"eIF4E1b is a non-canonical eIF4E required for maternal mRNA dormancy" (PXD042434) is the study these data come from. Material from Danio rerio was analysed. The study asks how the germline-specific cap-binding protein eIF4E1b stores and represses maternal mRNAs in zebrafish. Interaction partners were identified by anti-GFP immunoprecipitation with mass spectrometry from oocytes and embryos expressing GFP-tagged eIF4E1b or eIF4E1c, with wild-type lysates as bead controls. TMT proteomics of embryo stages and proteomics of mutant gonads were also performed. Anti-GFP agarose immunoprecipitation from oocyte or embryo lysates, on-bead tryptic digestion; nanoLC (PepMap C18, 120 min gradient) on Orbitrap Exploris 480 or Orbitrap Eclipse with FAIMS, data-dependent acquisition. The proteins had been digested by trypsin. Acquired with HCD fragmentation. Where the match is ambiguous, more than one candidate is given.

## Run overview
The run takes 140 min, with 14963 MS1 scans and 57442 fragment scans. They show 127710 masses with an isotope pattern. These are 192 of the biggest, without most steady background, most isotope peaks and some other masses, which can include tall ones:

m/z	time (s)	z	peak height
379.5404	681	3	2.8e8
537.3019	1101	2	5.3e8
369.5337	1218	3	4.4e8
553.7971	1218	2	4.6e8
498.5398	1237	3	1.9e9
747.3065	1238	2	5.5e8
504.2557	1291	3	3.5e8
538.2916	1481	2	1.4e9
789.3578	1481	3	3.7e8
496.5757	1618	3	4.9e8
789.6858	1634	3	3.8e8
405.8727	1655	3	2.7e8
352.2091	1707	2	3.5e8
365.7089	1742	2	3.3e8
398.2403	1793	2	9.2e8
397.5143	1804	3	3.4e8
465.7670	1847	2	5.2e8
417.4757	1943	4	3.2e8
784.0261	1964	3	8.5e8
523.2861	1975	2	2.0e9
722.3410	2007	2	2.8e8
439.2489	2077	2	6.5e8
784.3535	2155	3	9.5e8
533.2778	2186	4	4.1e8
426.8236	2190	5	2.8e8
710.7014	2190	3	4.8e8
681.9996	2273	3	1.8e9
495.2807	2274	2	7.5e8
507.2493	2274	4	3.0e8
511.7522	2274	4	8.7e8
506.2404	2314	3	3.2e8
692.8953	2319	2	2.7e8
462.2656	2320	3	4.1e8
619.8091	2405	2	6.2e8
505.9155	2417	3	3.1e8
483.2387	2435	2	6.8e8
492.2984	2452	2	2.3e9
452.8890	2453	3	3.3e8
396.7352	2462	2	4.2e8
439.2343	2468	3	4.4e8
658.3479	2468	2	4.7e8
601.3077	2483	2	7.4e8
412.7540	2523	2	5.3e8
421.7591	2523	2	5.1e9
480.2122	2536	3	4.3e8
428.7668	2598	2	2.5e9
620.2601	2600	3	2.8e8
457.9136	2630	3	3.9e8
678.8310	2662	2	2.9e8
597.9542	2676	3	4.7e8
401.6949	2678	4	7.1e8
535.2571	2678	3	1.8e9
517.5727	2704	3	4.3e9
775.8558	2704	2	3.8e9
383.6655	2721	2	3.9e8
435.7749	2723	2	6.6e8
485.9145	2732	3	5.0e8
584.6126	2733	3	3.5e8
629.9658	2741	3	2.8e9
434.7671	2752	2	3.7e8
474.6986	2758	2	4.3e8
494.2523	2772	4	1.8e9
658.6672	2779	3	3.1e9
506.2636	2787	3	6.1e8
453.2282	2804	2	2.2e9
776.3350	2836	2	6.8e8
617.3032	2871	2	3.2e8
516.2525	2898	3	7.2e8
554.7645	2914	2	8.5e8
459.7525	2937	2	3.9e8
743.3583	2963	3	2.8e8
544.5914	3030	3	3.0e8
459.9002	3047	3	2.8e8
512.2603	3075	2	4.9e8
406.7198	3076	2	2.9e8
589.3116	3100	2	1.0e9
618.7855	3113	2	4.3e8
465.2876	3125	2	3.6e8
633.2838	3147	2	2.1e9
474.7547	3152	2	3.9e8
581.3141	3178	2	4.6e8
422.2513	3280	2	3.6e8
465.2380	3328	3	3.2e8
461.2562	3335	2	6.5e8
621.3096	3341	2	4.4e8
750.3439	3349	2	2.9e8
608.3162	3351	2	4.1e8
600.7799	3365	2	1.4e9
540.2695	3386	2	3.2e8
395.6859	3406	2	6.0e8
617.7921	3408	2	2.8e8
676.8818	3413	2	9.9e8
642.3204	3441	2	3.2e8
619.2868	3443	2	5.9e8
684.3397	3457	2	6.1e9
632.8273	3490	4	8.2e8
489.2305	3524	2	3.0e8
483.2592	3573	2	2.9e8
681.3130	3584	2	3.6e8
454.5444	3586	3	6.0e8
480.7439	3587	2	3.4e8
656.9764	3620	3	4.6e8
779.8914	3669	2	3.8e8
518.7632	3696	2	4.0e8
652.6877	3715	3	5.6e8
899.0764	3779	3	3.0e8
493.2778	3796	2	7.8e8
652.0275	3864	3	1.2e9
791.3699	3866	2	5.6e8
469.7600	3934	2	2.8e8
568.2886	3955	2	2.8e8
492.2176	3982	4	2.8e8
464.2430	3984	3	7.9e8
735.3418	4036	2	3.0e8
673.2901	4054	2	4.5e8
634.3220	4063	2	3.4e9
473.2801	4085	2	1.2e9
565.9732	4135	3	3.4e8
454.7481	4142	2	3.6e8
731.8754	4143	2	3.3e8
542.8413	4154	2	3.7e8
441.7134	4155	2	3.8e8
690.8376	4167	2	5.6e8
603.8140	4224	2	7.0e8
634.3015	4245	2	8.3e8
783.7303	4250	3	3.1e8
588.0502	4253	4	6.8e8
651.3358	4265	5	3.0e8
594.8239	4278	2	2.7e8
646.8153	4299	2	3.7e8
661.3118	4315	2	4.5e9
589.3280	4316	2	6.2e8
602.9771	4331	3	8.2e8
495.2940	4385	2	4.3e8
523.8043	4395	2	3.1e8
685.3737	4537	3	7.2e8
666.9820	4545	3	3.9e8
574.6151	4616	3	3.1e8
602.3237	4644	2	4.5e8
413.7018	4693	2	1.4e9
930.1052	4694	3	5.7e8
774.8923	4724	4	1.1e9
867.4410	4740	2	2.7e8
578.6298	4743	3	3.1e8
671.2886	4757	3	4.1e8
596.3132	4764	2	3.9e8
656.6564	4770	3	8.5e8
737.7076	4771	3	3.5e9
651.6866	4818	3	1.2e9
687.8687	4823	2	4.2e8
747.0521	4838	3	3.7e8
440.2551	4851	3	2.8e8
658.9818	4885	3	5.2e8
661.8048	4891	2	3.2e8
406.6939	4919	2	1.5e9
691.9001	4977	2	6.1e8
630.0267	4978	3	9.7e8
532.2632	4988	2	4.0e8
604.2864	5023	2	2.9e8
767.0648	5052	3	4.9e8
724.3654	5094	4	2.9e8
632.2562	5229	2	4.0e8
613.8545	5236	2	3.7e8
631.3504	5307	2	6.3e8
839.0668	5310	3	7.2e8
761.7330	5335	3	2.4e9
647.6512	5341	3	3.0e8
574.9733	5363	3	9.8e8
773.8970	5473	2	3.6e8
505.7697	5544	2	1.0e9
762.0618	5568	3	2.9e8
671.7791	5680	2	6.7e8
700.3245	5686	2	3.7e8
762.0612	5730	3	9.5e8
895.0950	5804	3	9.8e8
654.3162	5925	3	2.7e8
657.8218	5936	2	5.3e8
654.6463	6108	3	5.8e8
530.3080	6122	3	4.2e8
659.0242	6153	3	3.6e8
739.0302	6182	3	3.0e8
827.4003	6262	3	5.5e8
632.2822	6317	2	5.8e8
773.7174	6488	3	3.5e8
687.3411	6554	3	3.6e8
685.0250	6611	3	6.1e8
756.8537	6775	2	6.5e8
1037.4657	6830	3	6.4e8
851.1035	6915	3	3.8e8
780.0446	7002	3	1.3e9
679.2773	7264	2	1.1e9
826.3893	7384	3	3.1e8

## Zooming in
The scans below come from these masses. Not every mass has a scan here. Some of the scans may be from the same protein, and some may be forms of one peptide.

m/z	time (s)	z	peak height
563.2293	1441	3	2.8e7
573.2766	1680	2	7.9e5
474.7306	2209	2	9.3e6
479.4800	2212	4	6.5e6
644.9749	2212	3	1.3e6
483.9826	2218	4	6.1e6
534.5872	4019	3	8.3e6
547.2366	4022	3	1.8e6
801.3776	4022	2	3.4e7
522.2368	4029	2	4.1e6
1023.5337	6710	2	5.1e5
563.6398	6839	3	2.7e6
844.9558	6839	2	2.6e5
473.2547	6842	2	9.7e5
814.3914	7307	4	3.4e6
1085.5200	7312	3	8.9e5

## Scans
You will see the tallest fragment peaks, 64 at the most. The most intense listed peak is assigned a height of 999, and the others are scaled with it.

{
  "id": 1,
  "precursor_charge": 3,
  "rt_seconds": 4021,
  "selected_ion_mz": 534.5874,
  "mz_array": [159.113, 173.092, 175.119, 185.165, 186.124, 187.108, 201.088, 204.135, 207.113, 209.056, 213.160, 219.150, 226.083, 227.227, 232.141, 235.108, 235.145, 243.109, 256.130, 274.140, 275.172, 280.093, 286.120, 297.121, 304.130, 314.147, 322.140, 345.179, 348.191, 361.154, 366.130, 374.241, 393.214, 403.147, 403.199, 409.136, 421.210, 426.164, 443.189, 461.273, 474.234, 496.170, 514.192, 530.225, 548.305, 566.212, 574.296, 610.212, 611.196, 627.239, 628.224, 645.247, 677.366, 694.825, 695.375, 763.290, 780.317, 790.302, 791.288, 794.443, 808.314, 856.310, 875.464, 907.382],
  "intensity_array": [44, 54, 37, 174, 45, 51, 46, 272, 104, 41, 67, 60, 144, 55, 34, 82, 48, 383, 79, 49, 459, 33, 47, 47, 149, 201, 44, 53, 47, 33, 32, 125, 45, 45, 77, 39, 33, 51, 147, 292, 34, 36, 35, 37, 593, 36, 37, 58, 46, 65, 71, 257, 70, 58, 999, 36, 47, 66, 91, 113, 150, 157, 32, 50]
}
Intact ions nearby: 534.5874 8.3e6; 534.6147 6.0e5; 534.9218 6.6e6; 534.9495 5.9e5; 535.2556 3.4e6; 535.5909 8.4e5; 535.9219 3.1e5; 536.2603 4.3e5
Proposed peptides:
* NQAESDYVFSSVAGK	confident, 99%
Protein: Protein angel homolog 1 (angel1, E7F7F7)
Fragment annotation: 173.092 int AE-CO; 186.124 y2-H2O; 187.108 y2-NH3; 201.088 int AE; 204.135 y2; 207.113 int FS-CO; 226.083 b2-NH3; 235.108 int FS; 243.109 b2; 256.130 int SSV-H2O; 274.140 int SSV; 275.172 y3; 297.121 b3-NH3; 304.130 int FSS-H2O; 314.147 b3; 322.140 int FSS; 345.179 int SSVA; 348.191 y7²⁺; 366.130 int SDY; 374.241 y4; 403.147 int AESD; 421.210 int VFSS; 426.164 b4-NH3; 443.189 b4; 461.273 y5; 530.225 b5; 548.305 y6; 627.239 b6-H2O; 628.224 b6-NH3; 645.247 b6; 677.366 y7-H2O; 695.375 y7; 780.317 a7; 790.302 b7-H2O; 791.288 b7-NH3; 794.443 y8; 808.314 b7; 907.382 b8

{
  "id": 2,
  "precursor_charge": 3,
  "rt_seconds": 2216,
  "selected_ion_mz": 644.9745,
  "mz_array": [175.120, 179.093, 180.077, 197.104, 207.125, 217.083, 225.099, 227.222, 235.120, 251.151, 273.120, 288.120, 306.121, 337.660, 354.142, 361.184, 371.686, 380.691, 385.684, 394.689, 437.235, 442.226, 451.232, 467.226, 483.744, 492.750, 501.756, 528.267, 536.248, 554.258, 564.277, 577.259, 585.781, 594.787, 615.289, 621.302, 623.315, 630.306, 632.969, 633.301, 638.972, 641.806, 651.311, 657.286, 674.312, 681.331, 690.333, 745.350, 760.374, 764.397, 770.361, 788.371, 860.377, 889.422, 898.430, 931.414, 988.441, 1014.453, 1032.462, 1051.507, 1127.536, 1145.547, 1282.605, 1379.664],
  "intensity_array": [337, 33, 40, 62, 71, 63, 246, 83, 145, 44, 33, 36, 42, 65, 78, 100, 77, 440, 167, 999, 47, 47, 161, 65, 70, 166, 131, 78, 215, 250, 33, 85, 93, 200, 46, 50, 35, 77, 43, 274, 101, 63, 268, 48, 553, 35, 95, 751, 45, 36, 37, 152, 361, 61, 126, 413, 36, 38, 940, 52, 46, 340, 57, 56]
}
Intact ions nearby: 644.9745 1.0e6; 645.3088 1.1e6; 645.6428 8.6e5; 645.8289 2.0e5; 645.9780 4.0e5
Proposed peptides:
* HSEISPHLTADAPSEADR	confident, 99%
Protein: Protein angel homolog 1 (angel1, E7F7F7)
Fragment annotation: 175.120 y1; 197.104 a2; 207.125 int PH-CO; 217.083 int SE; 225.099 b2; 235.120 int PH; 251.151 int HL; 273.120 y2-NH3; 288.120 int TAD; 337.660 y6²⁺; 354.142 b3; 361.184 y3; 385.684 b7-H2O²⁺; 394.689 b7²⁺; 442.226 b8-H2O²⁺; 451.232 b8²⁺; 467.226 b4; 492.750 b9-H2O²⁺; 501.756 b9²⁺; 528.267 b10-H2O²⁺; 536.248 b5-H2O; 554.258 b5; 564.277 y11-H2O²⁺; 577.259 y5; 585.781 b11-H2O²⁺; 594.787 b11²⁺; 621.302 b12-H2O²⁺; 623.315 a6; 630.306 b12²⁺; 633.301 b6-H2O; 638.972 parent-H2O³⁺; 641.806 y12²⁺; 651.311 b6; 657.286 y6-NH3; 674.312 y6; 681.331 y13-H2O²⁺; 690.333 y13²⁺; 745.350 y7; 760.374 a7; 770.361 b7-H2O; 788.371 b7; 860.377 y8; 889.422 y17-H2O²⁺; 898.430 y17²⁺; 931.414 y9; 1014.453 y10-H2O; 1032.462 y10; 1127.536 y11-H2O; 1145.547 y11; 1282.605 y12; 1379.664 y13

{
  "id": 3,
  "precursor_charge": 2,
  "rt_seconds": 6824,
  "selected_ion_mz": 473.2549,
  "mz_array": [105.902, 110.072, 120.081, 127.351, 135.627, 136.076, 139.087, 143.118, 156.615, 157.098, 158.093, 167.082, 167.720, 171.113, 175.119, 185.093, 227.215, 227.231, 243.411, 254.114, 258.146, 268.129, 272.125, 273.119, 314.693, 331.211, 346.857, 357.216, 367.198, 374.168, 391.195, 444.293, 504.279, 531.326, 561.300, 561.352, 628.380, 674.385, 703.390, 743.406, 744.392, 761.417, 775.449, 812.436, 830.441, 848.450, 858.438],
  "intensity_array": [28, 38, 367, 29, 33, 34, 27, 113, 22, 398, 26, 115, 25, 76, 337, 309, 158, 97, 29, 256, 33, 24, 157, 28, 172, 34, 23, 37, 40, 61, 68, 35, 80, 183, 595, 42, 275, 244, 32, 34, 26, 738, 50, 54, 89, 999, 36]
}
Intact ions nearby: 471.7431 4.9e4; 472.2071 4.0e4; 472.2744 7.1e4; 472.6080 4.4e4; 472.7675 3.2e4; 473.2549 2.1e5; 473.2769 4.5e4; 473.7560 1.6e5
Proposed peptides:
* PSSLGITDR	confident, 99%
Protein: Protein angel homolog 1 (angel1, E7F7F7)
Fragment annotation: 143.118 int LG-CO; 157.098 a2; 158.093 y1-NH3; 167.082 b2-H2O; 171.113 int LG; 175.119 y1; 185.093 b2; 254.114 b3-H2O; 258.146 int SLG; 272.125 b3; 273.119 y2-NH3; 367.198 b4-H2O; 374.168 y3-NH3; 391.195 y3; 504.279 y4; 561.300 y5; 674.385 y6; 743.406 y7-H2O; 744.392 y7-NH3; 761.417 y7; 830.441 y8-H2O; 848.450 y8

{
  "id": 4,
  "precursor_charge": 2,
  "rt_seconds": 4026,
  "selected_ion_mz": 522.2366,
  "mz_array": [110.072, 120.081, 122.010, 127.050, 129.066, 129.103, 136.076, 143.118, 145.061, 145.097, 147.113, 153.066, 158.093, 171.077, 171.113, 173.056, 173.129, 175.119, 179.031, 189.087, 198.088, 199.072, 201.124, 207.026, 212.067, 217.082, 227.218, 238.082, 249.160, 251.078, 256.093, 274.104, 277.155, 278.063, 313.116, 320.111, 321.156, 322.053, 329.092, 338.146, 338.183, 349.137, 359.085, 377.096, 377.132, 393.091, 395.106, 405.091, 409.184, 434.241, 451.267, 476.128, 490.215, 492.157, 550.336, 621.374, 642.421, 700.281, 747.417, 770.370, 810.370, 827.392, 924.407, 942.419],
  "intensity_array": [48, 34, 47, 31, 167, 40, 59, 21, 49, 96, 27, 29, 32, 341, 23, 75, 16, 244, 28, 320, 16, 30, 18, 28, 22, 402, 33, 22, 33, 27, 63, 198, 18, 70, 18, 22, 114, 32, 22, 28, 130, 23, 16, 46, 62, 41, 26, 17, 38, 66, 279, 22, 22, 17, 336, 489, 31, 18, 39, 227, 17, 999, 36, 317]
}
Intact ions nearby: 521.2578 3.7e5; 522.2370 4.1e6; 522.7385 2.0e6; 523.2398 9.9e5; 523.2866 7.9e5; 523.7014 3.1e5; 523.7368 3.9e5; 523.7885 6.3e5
Proposed peptides:
* TDGC[+45.9877]AVLYR	probable, 90%
Protein: Protein angel homolog 1 (angel1, E7F7F7)
Fragment annotation: 136.076 imm(Y); 143.118 int AV-CO; 145.061 int DG-CO; 158.093 y1-NH3; 171.113 int AV; 173.056 int DG; 175.119 y1; 179.031 int GC[+45.9877]-CO; 189.087 a2; 199.072 b2-H2O; 207.026 int GC[+45.9877]; 217.082 b2; 249.160 int LY-CO; 256.093 b3-H2O; 274.104 b3; 277.155 int LY; 278.063 int GC[+45.9877]A; 320.111 int C[+45.9877]AV; 321.156 y2-NH3; 322.053 int DGC[+45.9877]; 338.183 y2; 377.132 int GC[+45.9877]AV; 393.091 int DGC[+45.9877]A; 405.091 b4-H2O; 434.241 y3-NH3; 451.267 y3; 476.128 b5-H2O; 550.336 y4; 621.374 y5; 770.370 y6; 810.370 y7-NH3; 827.392 y7; 924.407 y8-H2O; 942.419 y8

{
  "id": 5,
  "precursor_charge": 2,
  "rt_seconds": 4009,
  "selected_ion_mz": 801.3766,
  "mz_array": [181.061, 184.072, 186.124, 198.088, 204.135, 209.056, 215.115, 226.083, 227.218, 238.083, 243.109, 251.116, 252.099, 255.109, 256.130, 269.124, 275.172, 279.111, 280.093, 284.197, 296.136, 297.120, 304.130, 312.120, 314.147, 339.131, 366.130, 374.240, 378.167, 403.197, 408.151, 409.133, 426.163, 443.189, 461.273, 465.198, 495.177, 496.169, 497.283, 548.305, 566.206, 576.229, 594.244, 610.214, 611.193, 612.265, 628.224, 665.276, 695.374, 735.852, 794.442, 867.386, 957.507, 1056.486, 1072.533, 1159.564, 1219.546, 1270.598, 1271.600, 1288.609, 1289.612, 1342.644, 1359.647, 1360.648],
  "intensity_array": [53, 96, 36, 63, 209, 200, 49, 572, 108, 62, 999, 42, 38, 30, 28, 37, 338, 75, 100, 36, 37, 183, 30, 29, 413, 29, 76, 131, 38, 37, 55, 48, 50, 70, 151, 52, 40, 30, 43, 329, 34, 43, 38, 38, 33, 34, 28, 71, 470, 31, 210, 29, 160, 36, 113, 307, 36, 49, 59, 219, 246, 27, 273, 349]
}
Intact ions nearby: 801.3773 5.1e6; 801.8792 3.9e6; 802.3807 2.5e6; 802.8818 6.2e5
The same neutral mass as scan 1, at another charge and at about the same time. Recurring here: that scan's b4, y2, y3, y4, y5, y6, y7 and y8.
Proposed peptides:
* NQAESDYVFSSVAGK	confident, 99%
Protein: Protein angel homolog 1 (angel1, E7F7F7)
Fragment annotation: 186.124 y2-H2O; 204.135 y2; 215.115 a2; 226.083 b2-NH3; 243.109 b2; 275.172 y3; 296.136 b3-H2O; 297.120 b3-NH3; 314.147 b3; 366.130 int SDY; 374.240 y4; 378.167 int DYV; 426.163 b4-NH3; 443.189 b4; 461.273 y5; 465.198 int SDYV; 495.177 int ESDY; 548.305 y6; 628.224 b6-NH3; 695.374 y7; 794.442 y8; 957.507 y9; 1072.533 y10; 1159.564 y11; 1270.598 y12-H2O; 1271.600 y12-H2O+i; 1288.609 y12; 1289.612 y12+i; 1359.647 y13; 1360.648 y13+i

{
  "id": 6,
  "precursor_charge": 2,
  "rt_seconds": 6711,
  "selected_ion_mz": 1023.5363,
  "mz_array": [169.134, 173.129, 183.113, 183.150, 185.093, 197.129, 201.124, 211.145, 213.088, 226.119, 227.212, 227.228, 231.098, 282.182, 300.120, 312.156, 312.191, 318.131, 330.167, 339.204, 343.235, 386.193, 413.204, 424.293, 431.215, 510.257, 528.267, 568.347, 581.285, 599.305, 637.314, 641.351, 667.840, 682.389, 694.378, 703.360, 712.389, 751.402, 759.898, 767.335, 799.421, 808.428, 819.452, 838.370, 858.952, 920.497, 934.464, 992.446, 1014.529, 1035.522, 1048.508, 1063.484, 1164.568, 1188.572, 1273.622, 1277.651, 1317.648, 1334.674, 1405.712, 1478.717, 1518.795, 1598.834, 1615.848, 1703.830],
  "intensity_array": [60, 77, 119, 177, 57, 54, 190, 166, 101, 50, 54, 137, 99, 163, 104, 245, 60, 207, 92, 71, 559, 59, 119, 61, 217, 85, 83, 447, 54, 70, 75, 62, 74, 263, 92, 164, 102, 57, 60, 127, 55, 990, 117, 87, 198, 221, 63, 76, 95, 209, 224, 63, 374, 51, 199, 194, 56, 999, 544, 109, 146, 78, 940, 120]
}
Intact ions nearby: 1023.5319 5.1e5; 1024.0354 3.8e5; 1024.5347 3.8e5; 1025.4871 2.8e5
Proposed peptides:
* LSETPLAGLEDTHNPQPVK	probable, 90%
Protein: Protein angel homolog 1 (angel1, E7F7F7)
Fragment annotation: 169.134 int PV-CO; 173.129 a2; 183.113 b2-H2O; 183.150 int PL-CO; 197.129 int PV; 201.124 b2; 211.145 int PL; 213.088 int ET-H2O; 226.119 int PQ; 231.098 int ET; 282.182 int PLA; 300.120 int SET-H2O; 312.156 b3-H2O; 312.191 int TPL; 318.131 int SET; 330.167 b3; 339.204 int PLAG; 343.235 y3; 413.204 b4-H2O; 431.215 b4; 510.257 b5-H2O; 528.267 b5; 568.347 y5; 641.351 b6; 667.840 y12²⁺; 682.389 y6; 694.378 b7-H2O; 703.360 y13²⁺; 712.389 b7; 751.402 b8-H2O; 759.898 y14²⁺; 799.421 y15-H2O²⁺; 808.428 y15²⁺; 819.452 y7; 858.952 y16²⁺; 920.497 y8; 1014.529 parent-H2O²⁺; 1035.522 y9; 1164.568 y10; 1277.651 y11; 1317.648 y12-NH3; 1334.674 y12; 1405.712 y13; 1478.717 b14; 1518.795 y14; 1598.834 y15-NH3; 1615.848 y15; 1703.830 b16

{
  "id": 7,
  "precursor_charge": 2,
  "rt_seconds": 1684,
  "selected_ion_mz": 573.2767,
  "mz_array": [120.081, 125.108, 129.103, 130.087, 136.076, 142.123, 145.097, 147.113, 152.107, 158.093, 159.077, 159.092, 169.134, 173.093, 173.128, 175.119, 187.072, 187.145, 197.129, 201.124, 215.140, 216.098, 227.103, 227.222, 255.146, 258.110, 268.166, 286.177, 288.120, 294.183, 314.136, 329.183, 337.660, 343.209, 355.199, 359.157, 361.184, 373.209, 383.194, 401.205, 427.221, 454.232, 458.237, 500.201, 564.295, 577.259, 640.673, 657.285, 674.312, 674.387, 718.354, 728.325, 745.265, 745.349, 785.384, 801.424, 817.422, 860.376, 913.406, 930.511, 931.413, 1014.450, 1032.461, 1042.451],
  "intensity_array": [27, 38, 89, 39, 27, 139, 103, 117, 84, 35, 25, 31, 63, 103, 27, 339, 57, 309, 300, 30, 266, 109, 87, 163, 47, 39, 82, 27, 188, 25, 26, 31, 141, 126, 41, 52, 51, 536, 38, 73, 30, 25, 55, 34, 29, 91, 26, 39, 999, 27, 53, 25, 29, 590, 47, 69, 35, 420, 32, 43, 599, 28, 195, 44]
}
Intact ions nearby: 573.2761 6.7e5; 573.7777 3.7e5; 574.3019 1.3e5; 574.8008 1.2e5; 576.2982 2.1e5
Relative to scan 2, the neutral mass is about 787.36 Da lighter. The peaks in common include that scan's y3, y5, y6, y6²⁺, y7, y8, y9 and y10.
Proposed peptides:
* LTADAPSEADR	confident, 99%
Protein: Protein angel homolog 1 (angel1, E7F7F7)
Fragment annotation: 145.097 int TA-CO; 158.093 y1-NH3; 159.077 int AD-CO; 173.093 int TA; 175.119 y1; 187.072 int AD; 187.145 a2; 197.129 b2-H2O; 215.140 b2; 258.110 int ADA; 268.166 b3-H2O; 286.177 b3; 288.120 int TAD; 314.136 int PSE; 337.660 y6²⁺; 359.157 int TADA; 361.184 y3; 373.209 a4; 383.194 b4-H2O; 401.205 b4; 454.232 b5-H2O; 500.201 int PSEAD; 577.259 y5; 657.285 y6-NH3; 674.312 y6; 728.325 y7-NH3; 745.349 y7; 860.376 y8; 913.406 y9-H2O; 931.413 y9; 1014.450 y10-H2O; 1032.461 y10

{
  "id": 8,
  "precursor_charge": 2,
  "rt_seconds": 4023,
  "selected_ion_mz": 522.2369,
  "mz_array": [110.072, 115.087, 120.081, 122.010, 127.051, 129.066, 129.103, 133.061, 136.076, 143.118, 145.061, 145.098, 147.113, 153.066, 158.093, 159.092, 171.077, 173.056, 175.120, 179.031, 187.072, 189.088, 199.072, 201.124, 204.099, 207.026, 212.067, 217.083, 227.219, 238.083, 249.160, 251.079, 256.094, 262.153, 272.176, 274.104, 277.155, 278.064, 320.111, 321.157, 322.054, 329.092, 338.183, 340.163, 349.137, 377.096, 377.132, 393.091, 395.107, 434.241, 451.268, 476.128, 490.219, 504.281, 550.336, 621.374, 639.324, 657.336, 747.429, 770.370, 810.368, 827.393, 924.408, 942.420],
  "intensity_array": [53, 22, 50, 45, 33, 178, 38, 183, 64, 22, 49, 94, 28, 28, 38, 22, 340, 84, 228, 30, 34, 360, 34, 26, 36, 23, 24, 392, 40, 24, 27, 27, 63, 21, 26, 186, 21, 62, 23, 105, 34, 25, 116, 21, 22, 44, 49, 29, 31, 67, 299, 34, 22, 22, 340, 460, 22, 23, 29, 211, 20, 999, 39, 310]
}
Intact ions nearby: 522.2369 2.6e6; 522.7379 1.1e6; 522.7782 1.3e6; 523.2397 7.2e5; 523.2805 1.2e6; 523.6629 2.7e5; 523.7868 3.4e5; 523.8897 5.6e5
The same precursor as scan 4 and at about the same time. The peaks in common include that scan's y1, y2, y3, y4, y5, y6, y7 and y8.
Proposed peptides:
* TDGC[+45.9877]AVLYR	probable, 90%
Protein: Protein angel homolog 1 (angel1, E7F7F7)
Fragment annotation: 136.076 imm(Y); 145.061 int DG-CO; 158.093 y1-NH3; 173.056 int DG; 175.120 y1; 179.031 int GC[+45.9877]-CO; 189.088 a2; 199.072 b2-H2O; 207.026 int GC[+45.9877]; 217.083 b2; 249.160 int LY-CO; 256.094 b3-H2O; 274.104 b3; 277.155 int LY; 278.064 int GC[+45.9877]A; 320.111 int C[+45.9877]AV; 321.157 y2-NH3; 322.054 int DGC[+45.9877]; 338.183 y2; 377.132 int GC[+45.9877]AV; 393.091 int DGC[+45.9877]A; 434.241 y3-NH3; 451.268 y3; 476.128 b5-H2O; 550.336 y4; 621.374 y5; 770.370 y6; 810.368 y7-NH3; 827.393 y7; 924.408 y8-H2O; 942.420 y8

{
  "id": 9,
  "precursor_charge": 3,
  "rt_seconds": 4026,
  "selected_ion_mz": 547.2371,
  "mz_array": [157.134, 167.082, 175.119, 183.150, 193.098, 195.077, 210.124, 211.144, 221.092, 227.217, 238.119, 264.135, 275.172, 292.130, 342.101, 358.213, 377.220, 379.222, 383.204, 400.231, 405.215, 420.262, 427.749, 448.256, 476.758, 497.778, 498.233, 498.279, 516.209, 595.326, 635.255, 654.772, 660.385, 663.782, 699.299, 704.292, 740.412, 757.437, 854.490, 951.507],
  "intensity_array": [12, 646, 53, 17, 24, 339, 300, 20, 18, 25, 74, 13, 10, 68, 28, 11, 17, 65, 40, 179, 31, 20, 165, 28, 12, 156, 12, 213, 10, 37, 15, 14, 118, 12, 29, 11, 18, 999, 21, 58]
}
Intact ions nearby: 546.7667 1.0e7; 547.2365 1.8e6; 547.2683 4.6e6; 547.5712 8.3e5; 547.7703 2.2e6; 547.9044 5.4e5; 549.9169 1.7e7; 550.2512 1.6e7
Proposed peptides:
* NQAESDYVFSSVAGK with a calcium ion in place of two protons (+37.947 Da) (unlocalised)	possible, 40%
Protein: Protein angel homolog 1 (angel1, E7F7F7), if the peptide is right
Fragment annotation: 275.172 y3; 654.772 y12-H2O²⁺; 663.782 y12²⁺; 699.299 y13²⁺

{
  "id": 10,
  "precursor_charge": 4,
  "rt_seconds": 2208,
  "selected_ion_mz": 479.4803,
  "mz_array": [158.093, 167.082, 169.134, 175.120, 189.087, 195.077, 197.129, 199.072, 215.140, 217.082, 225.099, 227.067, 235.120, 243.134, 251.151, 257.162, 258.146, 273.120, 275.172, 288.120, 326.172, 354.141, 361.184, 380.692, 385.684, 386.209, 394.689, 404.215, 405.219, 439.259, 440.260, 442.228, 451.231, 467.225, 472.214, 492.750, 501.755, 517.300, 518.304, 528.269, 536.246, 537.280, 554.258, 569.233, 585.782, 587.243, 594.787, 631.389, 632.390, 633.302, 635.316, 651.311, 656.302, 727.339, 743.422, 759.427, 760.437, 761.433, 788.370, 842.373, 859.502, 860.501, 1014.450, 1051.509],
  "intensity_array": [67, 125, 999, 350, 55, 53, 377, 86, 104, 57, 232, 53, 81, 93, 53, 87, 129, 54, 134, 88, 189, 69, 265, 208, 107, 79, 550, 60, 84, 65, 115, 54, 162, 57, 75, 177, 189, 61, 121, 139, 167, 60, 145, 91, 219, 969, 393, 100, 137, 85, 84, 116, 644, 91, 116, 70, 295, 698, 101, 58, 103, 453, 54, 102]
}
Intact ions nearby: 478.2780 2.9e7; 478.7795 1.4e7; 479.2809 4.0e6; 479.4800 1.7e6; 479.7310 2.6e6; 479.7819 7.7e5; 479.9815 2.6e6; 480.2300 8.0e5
Relative to scan 2, this peptide measures about 18.01 Da lighter. Shared peaks include scan 2's b6, b7, b7²⁺, b8²⁺, b9²⁺, b11²⁺, y1 and y3. Shifted by that mass: that scan's y6 to 656.302, y7 to 727.339, y8 to 842.373, y10 to 1014.450.
Proposed peptides:
* HSEISPHLTADAPSE(-h2o)ADR	possible, 55%
* HSEISPHLTADAPS(-h2o)EADR	unlikely, 35%
The site of the modification is ambiguous.
Protein: Protein angel homolog 1 (angel1, E7F7F7)
Fragment annotation (top candidate): 158.093 y1-NH3; 175.120 y1; 189.087 int SE-CO; 197.129 int LT-H2O; 199.072 int SE(-h2o); 215.140 int LT; 217.082 int SE; 225.099 b2; 235.120 int PH; 243.134 int EI; 251.151 int HL; 273.120 y2-NH3; 288.120 int TAD; 354.141 b3; 361.184 y3; 385.684 b7-H2O²⁺; 394.689 b7²⁺; 442.228 b8-H2O²⁺; 451.231 b8²⁺; 467.225 b4; 472.214 y4; 492.750 b9-H2O²⁺; 501.755 b9²⁺; 528.269 b10-H2O²⁺; 536.246 b5-H2O; 554.258 b5; 585.782 b11-H2O²⁺; 594.787 b11²⁺; 633.302 b6-H2O; 635.316 int PHLTAD; 651.311 b6; 656.302 y6; 727.339 y7; 788.370 b7; 842.373 y8; 1014.450 y10

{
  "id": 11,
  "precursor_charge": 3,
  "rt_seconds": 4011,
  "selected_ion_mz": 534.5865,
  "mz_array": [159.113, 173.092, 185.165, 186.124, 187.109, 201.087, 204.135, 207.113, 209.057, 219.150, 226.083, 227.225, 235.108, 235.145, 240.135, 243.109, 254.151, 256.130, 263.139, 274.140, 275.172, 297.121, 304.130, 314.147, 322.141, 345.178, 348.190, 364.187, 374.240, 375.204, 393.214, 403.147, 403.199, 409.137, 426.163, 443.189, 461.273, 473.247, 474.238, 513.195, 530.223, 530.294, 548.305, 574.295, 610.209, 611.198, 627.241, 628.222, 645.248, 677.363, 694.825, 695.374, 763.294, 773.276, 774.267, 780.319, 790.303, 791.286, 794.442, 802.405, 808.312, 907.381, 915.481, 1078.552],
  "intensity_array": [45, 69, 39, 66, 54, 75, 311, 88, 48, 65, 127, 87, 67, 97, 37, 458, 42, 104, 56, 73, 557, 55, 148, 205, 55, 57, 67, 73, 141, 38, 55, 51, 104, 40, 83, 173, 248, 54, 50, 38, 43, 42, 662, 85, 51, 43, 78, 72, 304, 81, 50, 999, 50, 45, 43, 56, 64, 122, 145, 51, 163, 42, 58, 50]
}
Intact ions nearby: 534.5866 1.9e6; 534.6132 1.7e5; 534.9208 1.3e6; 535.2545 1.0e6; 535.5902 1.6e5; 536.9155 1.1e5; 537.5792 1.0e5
Same neutral mass as scan 5, in a different charge state and at about the same time. Recurring here: that scan's b4, y2, y3, y4, y5, y6, y7 and y8.
Proposed peptides:
* NQAESDYVFSSVAGK	confident, 99%
Protein: Protein angel homolog 1 (angel1, E7F7F7)
Fragment annotation: 173.092 int AE-CO; 186.124 y2-H2O; 187.109 y2-NH3; 201.087 int AE; 204.135 y2; 207.113 int FS-CO; 226.083 b2-NH3; 235.108 int FS; 235.145 int YV-CO; 243.109 b2; 256.130 int SSV-H2O; 263.139 int YV; 274.140 int SSV; 275.172 y3; 297.121 b3-NH3; 304.130 int FSS-H2O; 314.147 b3; 322.141 int FSS; 345.178 int SSVA; 348.190 y7²⁺; 374.240 y4; 403.147 int AESD; 426.163 b4-NH3; 443.189 b4; 461.273 y5; 513.195 b5-NH3; 530.223 b5; 530.294 y6-H2O; 548.305 y6; 627.241 b6-H2O; 628.222 b6-NH3; 645.248 b6; 677.363 y7-H2O; 695.374 y7; 780.319 a7; 790.303 b7-H2O; 791.286 b7-NH3; 794.442 y8; 808.312 b7; 907.381 b8

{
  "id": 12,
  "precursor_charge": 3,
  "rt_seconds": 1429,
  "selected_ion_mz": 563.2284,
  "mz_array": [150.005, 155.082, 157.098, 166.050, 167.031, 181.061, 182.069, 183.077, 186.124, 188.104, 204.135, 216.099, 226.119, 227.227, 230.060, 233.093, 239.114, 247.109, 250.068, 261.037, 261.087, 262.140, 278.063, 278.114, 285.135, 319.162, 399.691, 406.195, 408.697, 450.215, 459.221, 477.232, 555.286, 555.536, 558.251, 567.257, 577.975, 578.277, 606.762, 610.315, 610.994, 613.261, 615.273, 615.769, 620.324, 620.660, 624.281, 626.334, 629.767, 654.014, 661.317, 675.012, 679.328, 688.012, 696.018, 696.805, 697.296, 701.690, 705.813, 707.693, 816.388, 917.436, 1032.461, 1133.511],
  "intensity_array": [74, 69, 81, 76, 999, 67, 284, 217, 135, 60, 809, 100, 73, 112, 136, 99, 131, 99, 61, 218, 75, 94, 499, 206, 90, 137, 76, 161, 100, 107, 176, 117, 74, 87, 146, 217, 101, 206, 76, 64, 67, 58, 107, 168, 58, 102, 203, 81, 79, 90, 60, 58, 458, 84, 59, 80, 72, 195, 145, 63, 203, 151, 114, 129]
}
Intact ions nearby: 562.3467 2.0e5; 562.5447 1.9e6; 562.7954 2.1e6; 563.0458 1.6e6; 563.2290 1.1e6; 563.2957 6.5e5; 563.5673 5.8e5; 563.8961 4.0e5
Proposed peptides:
* C[+45.9877]QYNTDTHTTASDGK	probable, 90%
Protein: Protein angel homolog 1 (angel1, E7F7F7)
Fragment annotation: 186.124 y2-H2O; 188.104 int NT-CO; 204.135 y2; 216.099 int NT; 239.114 int TH; 250.068 a2; 261.037 b2-NH3; 278.063 b2; 278.114 int YN; 319.162 y3; 399.691 y8-H2O²⁺; 406.195 y4; 408.697 y8²⁺; 450.215 y9-H2O²⁺; 459.221 y9²⁺; 477.232 y5; 558.251 y11-H2O²⁺; 567.257 y11²⁺; 578.277 y6; 615.273 y12-H2O²⁺; 615.769 y12-NH3²⁺; 624.281 y12²⁺; 661.317 y7-H2O; 679.328 y7; 696.805 y13-H2O²⁺; 697.296 y13-NH3²⁺; 705.813 y13²⁺; 816.388 y8; 917.436 y9; 1032.461 y10; 1133.511 y11

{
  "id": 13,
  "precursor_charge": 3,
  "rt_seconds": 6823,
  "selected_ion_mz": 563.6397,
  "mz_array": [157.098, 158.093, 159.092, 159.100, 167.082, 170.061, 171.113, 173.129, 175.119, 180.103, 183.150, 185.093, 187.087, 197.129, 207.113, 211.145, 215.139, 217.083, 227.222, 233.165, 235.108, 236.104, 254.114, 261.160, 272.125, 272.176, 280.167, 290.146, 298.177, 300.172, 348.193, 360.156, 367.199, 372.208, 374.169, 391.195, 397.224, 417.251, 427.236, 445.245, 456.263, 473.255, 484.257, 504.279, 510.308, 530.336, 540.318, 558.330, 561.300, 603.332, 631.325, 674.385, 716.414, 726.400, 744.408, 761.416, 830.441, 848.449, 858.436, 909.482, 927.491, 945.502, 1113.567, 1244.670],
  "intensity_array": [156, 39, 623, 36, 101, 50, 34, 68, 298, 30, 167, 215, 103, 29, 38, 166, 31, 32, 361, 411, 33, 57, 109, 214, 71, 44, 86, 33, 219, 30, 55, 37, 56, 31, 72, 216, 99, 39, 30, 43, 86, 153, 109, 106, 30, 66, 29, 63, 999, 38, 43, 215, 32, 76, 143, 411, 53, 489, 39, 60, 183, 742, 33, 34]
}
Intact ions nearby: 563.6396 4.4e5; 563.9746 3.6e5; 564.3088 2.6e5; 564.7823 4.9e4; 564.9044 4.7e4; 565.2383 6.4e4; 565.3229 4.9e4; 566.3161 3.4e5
Compared with scan 3, this peptide measures about 743.40 Da heavier. The peaks in common include that scan's y1, y3, y4, y5, y6, y7 and y8.
Proposed peptides:
* LFSPLWPSSLGITDR	confident, 99%
Protein: Protein angel homolog 1 (angel1, E7F7F7)
Fragment annotation: 157.098 int SP-CO; 158.093 y1-NH3; 159.092 imm(W); 167.082 int SP-H2O; 171.113 int LG; 175.119 y1; 183.150 int PL-CO; 185.093 int SP; 197.129 int IT-H2O; 207.113 int FS-CO; 211.145 int PL; 215.139 int IT; 217.083 int TD; 233.165 a2; 235.108 int FS; 254.114 int PSS-H2O; 261.160 b2; 272.125 int PSS; 272.176 int LW-CO; 280.167 int SPL-H2O; 290.146 y2; 298.177 int SPL; 300.172 int LW; 348.193 b3; 372.208 y7-H2O²⁺; 374.169 y3-NH3; 391.195 y3; 397.224 int PLW; 417.251 a4; 427.236 b4-H2O; 445.245 b4; 473.255 y9²⁺; 484.257 int SPLW; 504.279 y4; 530.336 a5; 540.318 b5-H2O; 558.330 b5; 561.300 y5; 674.385 y6; 716.414 a6; 726.400 b6-H2O; 744.408 b6; 761.416 y7; 830.441 y8-H2O; 848.449 y8; 927.491 y9-H2O; 945.502 y9; 1113.567 y10-H2O; 1244.670 y11

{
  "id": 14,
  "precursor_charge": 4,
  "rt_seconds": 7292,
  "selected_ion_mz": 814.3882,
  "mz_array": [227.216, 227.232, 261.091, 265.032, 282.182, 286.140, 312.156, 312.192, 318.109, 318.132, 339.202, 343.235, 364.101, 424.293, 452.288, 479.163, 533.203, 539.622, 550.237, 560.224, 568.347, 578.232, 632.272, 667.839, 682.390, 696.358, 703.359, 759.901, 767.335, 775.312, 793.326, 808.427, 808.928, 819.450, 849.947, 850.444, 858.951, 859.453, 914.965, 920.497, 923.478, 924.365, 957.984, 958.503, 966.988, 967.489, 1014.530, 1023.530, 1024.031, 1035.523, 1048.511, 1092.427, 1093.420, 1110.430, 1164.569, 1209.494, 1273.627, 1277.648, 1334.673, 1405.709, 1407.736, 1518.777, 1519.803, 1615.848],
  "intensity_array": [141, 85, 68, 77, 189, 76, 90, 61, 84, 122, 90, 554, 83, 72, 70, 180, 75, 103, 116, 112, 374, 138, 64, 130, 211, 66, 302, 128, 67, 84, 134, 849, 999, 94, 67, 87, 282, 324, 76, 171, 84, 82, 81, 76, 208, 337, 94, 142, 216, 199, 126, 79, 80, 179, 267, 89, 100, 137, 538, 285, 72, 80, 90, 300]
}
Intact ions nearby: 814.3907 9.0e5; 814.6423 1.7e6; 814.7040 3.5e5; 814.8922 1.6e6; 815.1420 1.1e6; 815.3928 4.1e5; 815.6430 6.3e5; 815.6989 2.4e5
Compared with scan 6, this peptide measures about 1208.47 Da heavier. The peaks in common include scan 6's y12, y12²⁺, y13, y13²⁺, y14²⁺, y15, y15²⁺ and y16²⁺.
Proposed peptides:
* TLC[+45.9877]DVSQMEGVLSETPLAGLEDTHNPQPVK	probable, 90%
Protein: Protein angel homolog 1 (angel1, E7F7F7)
Fragment annotation: 261.091 int ME; 265.032 int C[+45.9877]D; 282.182 int PLA; 286.140 int EGV; 312.192 int TPL; 318.132 int SET; 339.202 int PLAG; 343.235 y3; 364.101 int C[+45.9877]DV; 452.288 int PLAGL; 479.163 b4; 550.237 a5; 560.224 b5-H2O; 568.347 y5; 578.232 b5; 667.839 y12²⁺; 682.390 y6; 703.359 y13²⁺; 759.901 y14²⁺; 775.312 b7-H2O; 793.326 b7; 808.427 y15²⁺; 808.928 y15²⁺+i; 819.450 y7; 849.947 y16-H2O²⁺; 850.444 y16-NH3²⁺; 858.951 y16²⁺; 859.453 y16²⁺+i; 914.965 y17-NH3²⁺; 920.497 y8; 923.478 y17²⁺; 924.365 b8; 957.984 y18-H2O²⁺; 966.988 y18²⁺; 967.489 y18²⁺+i; 1014.530 y19-H2O²⁺; 1023.530 y19²⁺; 1024.031 y19²⁺+i; 1035.523 y9; 1092.427 b10-H2O; 1110.430 b10; 1164.569 y10; 1209.494 b11; 1277.648 y11; 1334.673 y12; 1405.709 y13; 1615.848 y15

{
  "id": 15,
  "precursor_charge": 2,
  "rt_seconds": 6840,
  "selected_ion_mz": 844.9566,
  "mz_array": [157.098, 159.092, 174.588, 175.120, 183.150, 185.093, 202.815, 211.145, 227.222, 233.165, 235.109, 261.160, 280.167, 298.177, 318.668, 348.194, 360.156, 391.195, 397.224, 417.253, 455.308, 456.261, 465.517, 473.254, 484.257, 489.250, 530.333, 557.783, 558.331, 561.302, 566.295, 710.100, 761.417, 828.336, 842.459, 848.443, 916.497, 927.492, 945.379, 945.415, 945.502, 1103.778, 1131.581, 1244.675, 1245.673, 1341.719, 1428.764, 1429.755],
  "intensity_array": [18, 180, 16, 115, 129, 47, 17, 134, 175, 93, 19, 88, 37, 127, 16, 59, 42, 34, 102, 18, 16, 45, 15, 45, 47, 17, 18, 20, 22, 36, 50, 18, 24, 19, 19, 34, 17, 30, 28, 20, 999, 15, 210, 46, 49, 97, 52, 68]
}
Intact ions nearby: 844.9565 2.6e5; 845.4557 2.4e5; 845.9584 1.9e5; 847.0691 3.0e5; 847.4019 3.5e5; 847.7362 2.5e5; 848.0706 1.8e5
The same neutral mass as scan 13, in a different charge state and at about the same time. Recurring here: scan 13's y1, y3, y5, y7, y8, y9, y9²⁺ and y11.
Proposed peptides:
* LFSPLWPSSLGITDR	confident, 99%
Protein: Protein angel homolog 1 (angel1, E7F7F7)
Fragment annotation: 157.098 int SP-CO; 159.092 imm(W); 175.120 y1; 183.150 int PL-CO; 185.093 int SP; 211.145 int PL; 233.165 a2; 235.109 int FS; 261.160 b2; 280.167 int SPL-H2O; 298.177 int SPL; 348.194 b3; 391.195 y3; 397.224 int PLW; 473.254 y9²⁺; 484.257 int SPLW; 530.333 a5; 557.783 y10-NH3²⁺; 558.331 b5; 561.302 y5; 566.295 y10²⁺; 761.417 y7; 848.443 y8; 927.492 y9-H2O; 945.502 y9; 1131.581 y10; 1244.675 y11; 1245.673 y11+i; 1341.719 y12; 1428.764 y13

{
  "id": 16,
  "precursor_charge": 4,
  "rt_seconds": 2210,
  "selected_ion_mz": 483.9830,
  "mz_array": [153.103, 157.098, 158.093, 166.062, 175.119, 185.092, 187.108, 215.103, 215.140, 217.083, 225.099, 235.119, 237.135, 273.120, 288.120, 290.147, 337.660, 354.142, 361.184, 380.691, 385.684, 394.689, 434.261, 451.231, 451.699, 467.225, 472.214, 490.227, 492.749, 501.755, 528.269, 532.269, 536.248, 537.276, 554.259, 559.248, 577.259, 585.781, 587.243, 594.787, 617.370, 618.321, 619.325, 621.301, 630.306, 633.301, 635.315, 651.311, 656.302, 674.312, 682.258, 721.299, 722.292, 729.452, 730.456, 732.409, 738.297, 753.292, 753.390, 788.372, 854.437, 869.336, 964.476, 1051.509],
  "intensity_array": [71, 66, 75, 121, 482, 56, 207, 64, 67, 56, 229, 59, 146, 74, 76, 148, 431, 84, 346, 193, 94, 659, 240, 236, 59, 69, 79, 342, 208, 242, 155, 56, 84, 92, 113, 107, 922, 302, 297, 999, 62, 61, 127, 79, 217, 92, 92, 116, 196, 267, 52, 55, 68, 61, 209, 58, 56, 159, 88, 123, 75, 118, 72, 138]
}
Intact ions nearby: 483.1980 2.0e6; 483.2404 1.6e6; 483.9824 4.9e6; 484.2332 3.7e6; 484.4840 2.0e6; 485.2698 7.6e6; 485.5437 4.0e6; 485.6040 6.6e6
Same neutral mass as scan 2, at another charge and at about the same time. Shared peaks include scan 2's b9²⁺, b11²⁺, b12²⁺, y1, y3, y5, y6 and y6²⁺.
Proposed peptides:
* HSEISPHLTADAPSEADR	confident, 99%
Protein: Protein angel homolog 1 (angel1, E7F7F7)
Fragment annotation: 157.098 int SP-CO; 158.093 y1-NH3; 175.119 y1; 185.092 int SP; 215.140 int LT; 217.083 int SE; 225.099 b2; 235.119 int PH; 273.120 y2-NH3; 288.120 int TAD; 290.147 y2; 337.660 y6²⁺; 354.142 b3; 361.184 y3; 385.684 b7-H2O²⁺; 394.689 b7²⁺; 451.231 b8²⁺; 467.225 b4; 472.214 y4-H2O; 490.227 y4; 492.749 b9-H2O²⁺; 501.755 b9²⁺; 528.269 b10-H2O²⁺; 536.248 b5-H2O; 537.276 b10²⁺; 554.259 b5; 559.248 y5-H2O; 577.259 y5; 585.781 b11-H2O²⁺; 594.787 b11²⁺; 621.301 b12-H2O²⁺; 630.306 b12²⁺; 633.301 b6-H2O; 635.315 int PHLTAD; 651.311 b6; 656.302 y6-H2O; 674.312 y6; 788.372 b7

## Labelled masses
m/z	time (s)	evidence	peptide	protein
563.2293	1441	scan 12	C[+45.9877]QYNTDTHTTASDGK	angel1
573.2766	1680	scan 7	LTADAPSEADR	angel1
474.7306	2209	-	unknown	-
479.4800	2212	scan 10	HSEISPHLTADAPSE(-h2o)ADR (site uncertain)	angel1
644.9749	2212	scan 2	HSEISPHLTADAPSEADR	angel1
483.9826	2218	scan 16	HSEISPHLTADAPSEADR	angel1
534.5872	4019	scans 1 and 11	NQAESDYVFSSVAGK	angel1
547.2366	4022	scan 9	NQAESDYVFSSVAGK plus a calcium ion in place of two protons (+37.947 Da), site not determined (only a guess)	angel1, if the peptide is right
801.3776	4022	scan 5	NQAESDYVFSSVAGK	angel1
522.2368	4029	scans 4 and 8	TDGC[+45.9877]AVLYR	angel1
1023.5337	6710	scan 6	LSETPLAGLEDTHNPQPVK	angel1
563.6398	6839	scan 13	LFSPLWPSSLGITDR	angel1
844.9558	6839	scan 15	LFSPLWPSSLGITDR	angel1
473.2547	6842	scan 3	PSSLGITDR	angel1
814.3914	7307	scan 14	TLC[+45.9877]DVSQMEGVLSETPLAGLEDTHNPQPVK	angel1
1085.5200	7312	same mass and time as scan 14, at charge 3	TLC[+45.9877]DVSQMEGVLSETPLAGLEDTHNPQPVK	angel1

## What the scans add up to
- Scans 1, 2, 3, 4, 5, 6, 7, 8, 10, 11, 12, 13, 14, 15 and 16: 9 peptides of Protein angel homolog 1 (angel1, E7F7F7). These scans cover residues 94-156, 344-352 and 490-519 of its 667 residues. Scan 9 may belong here too.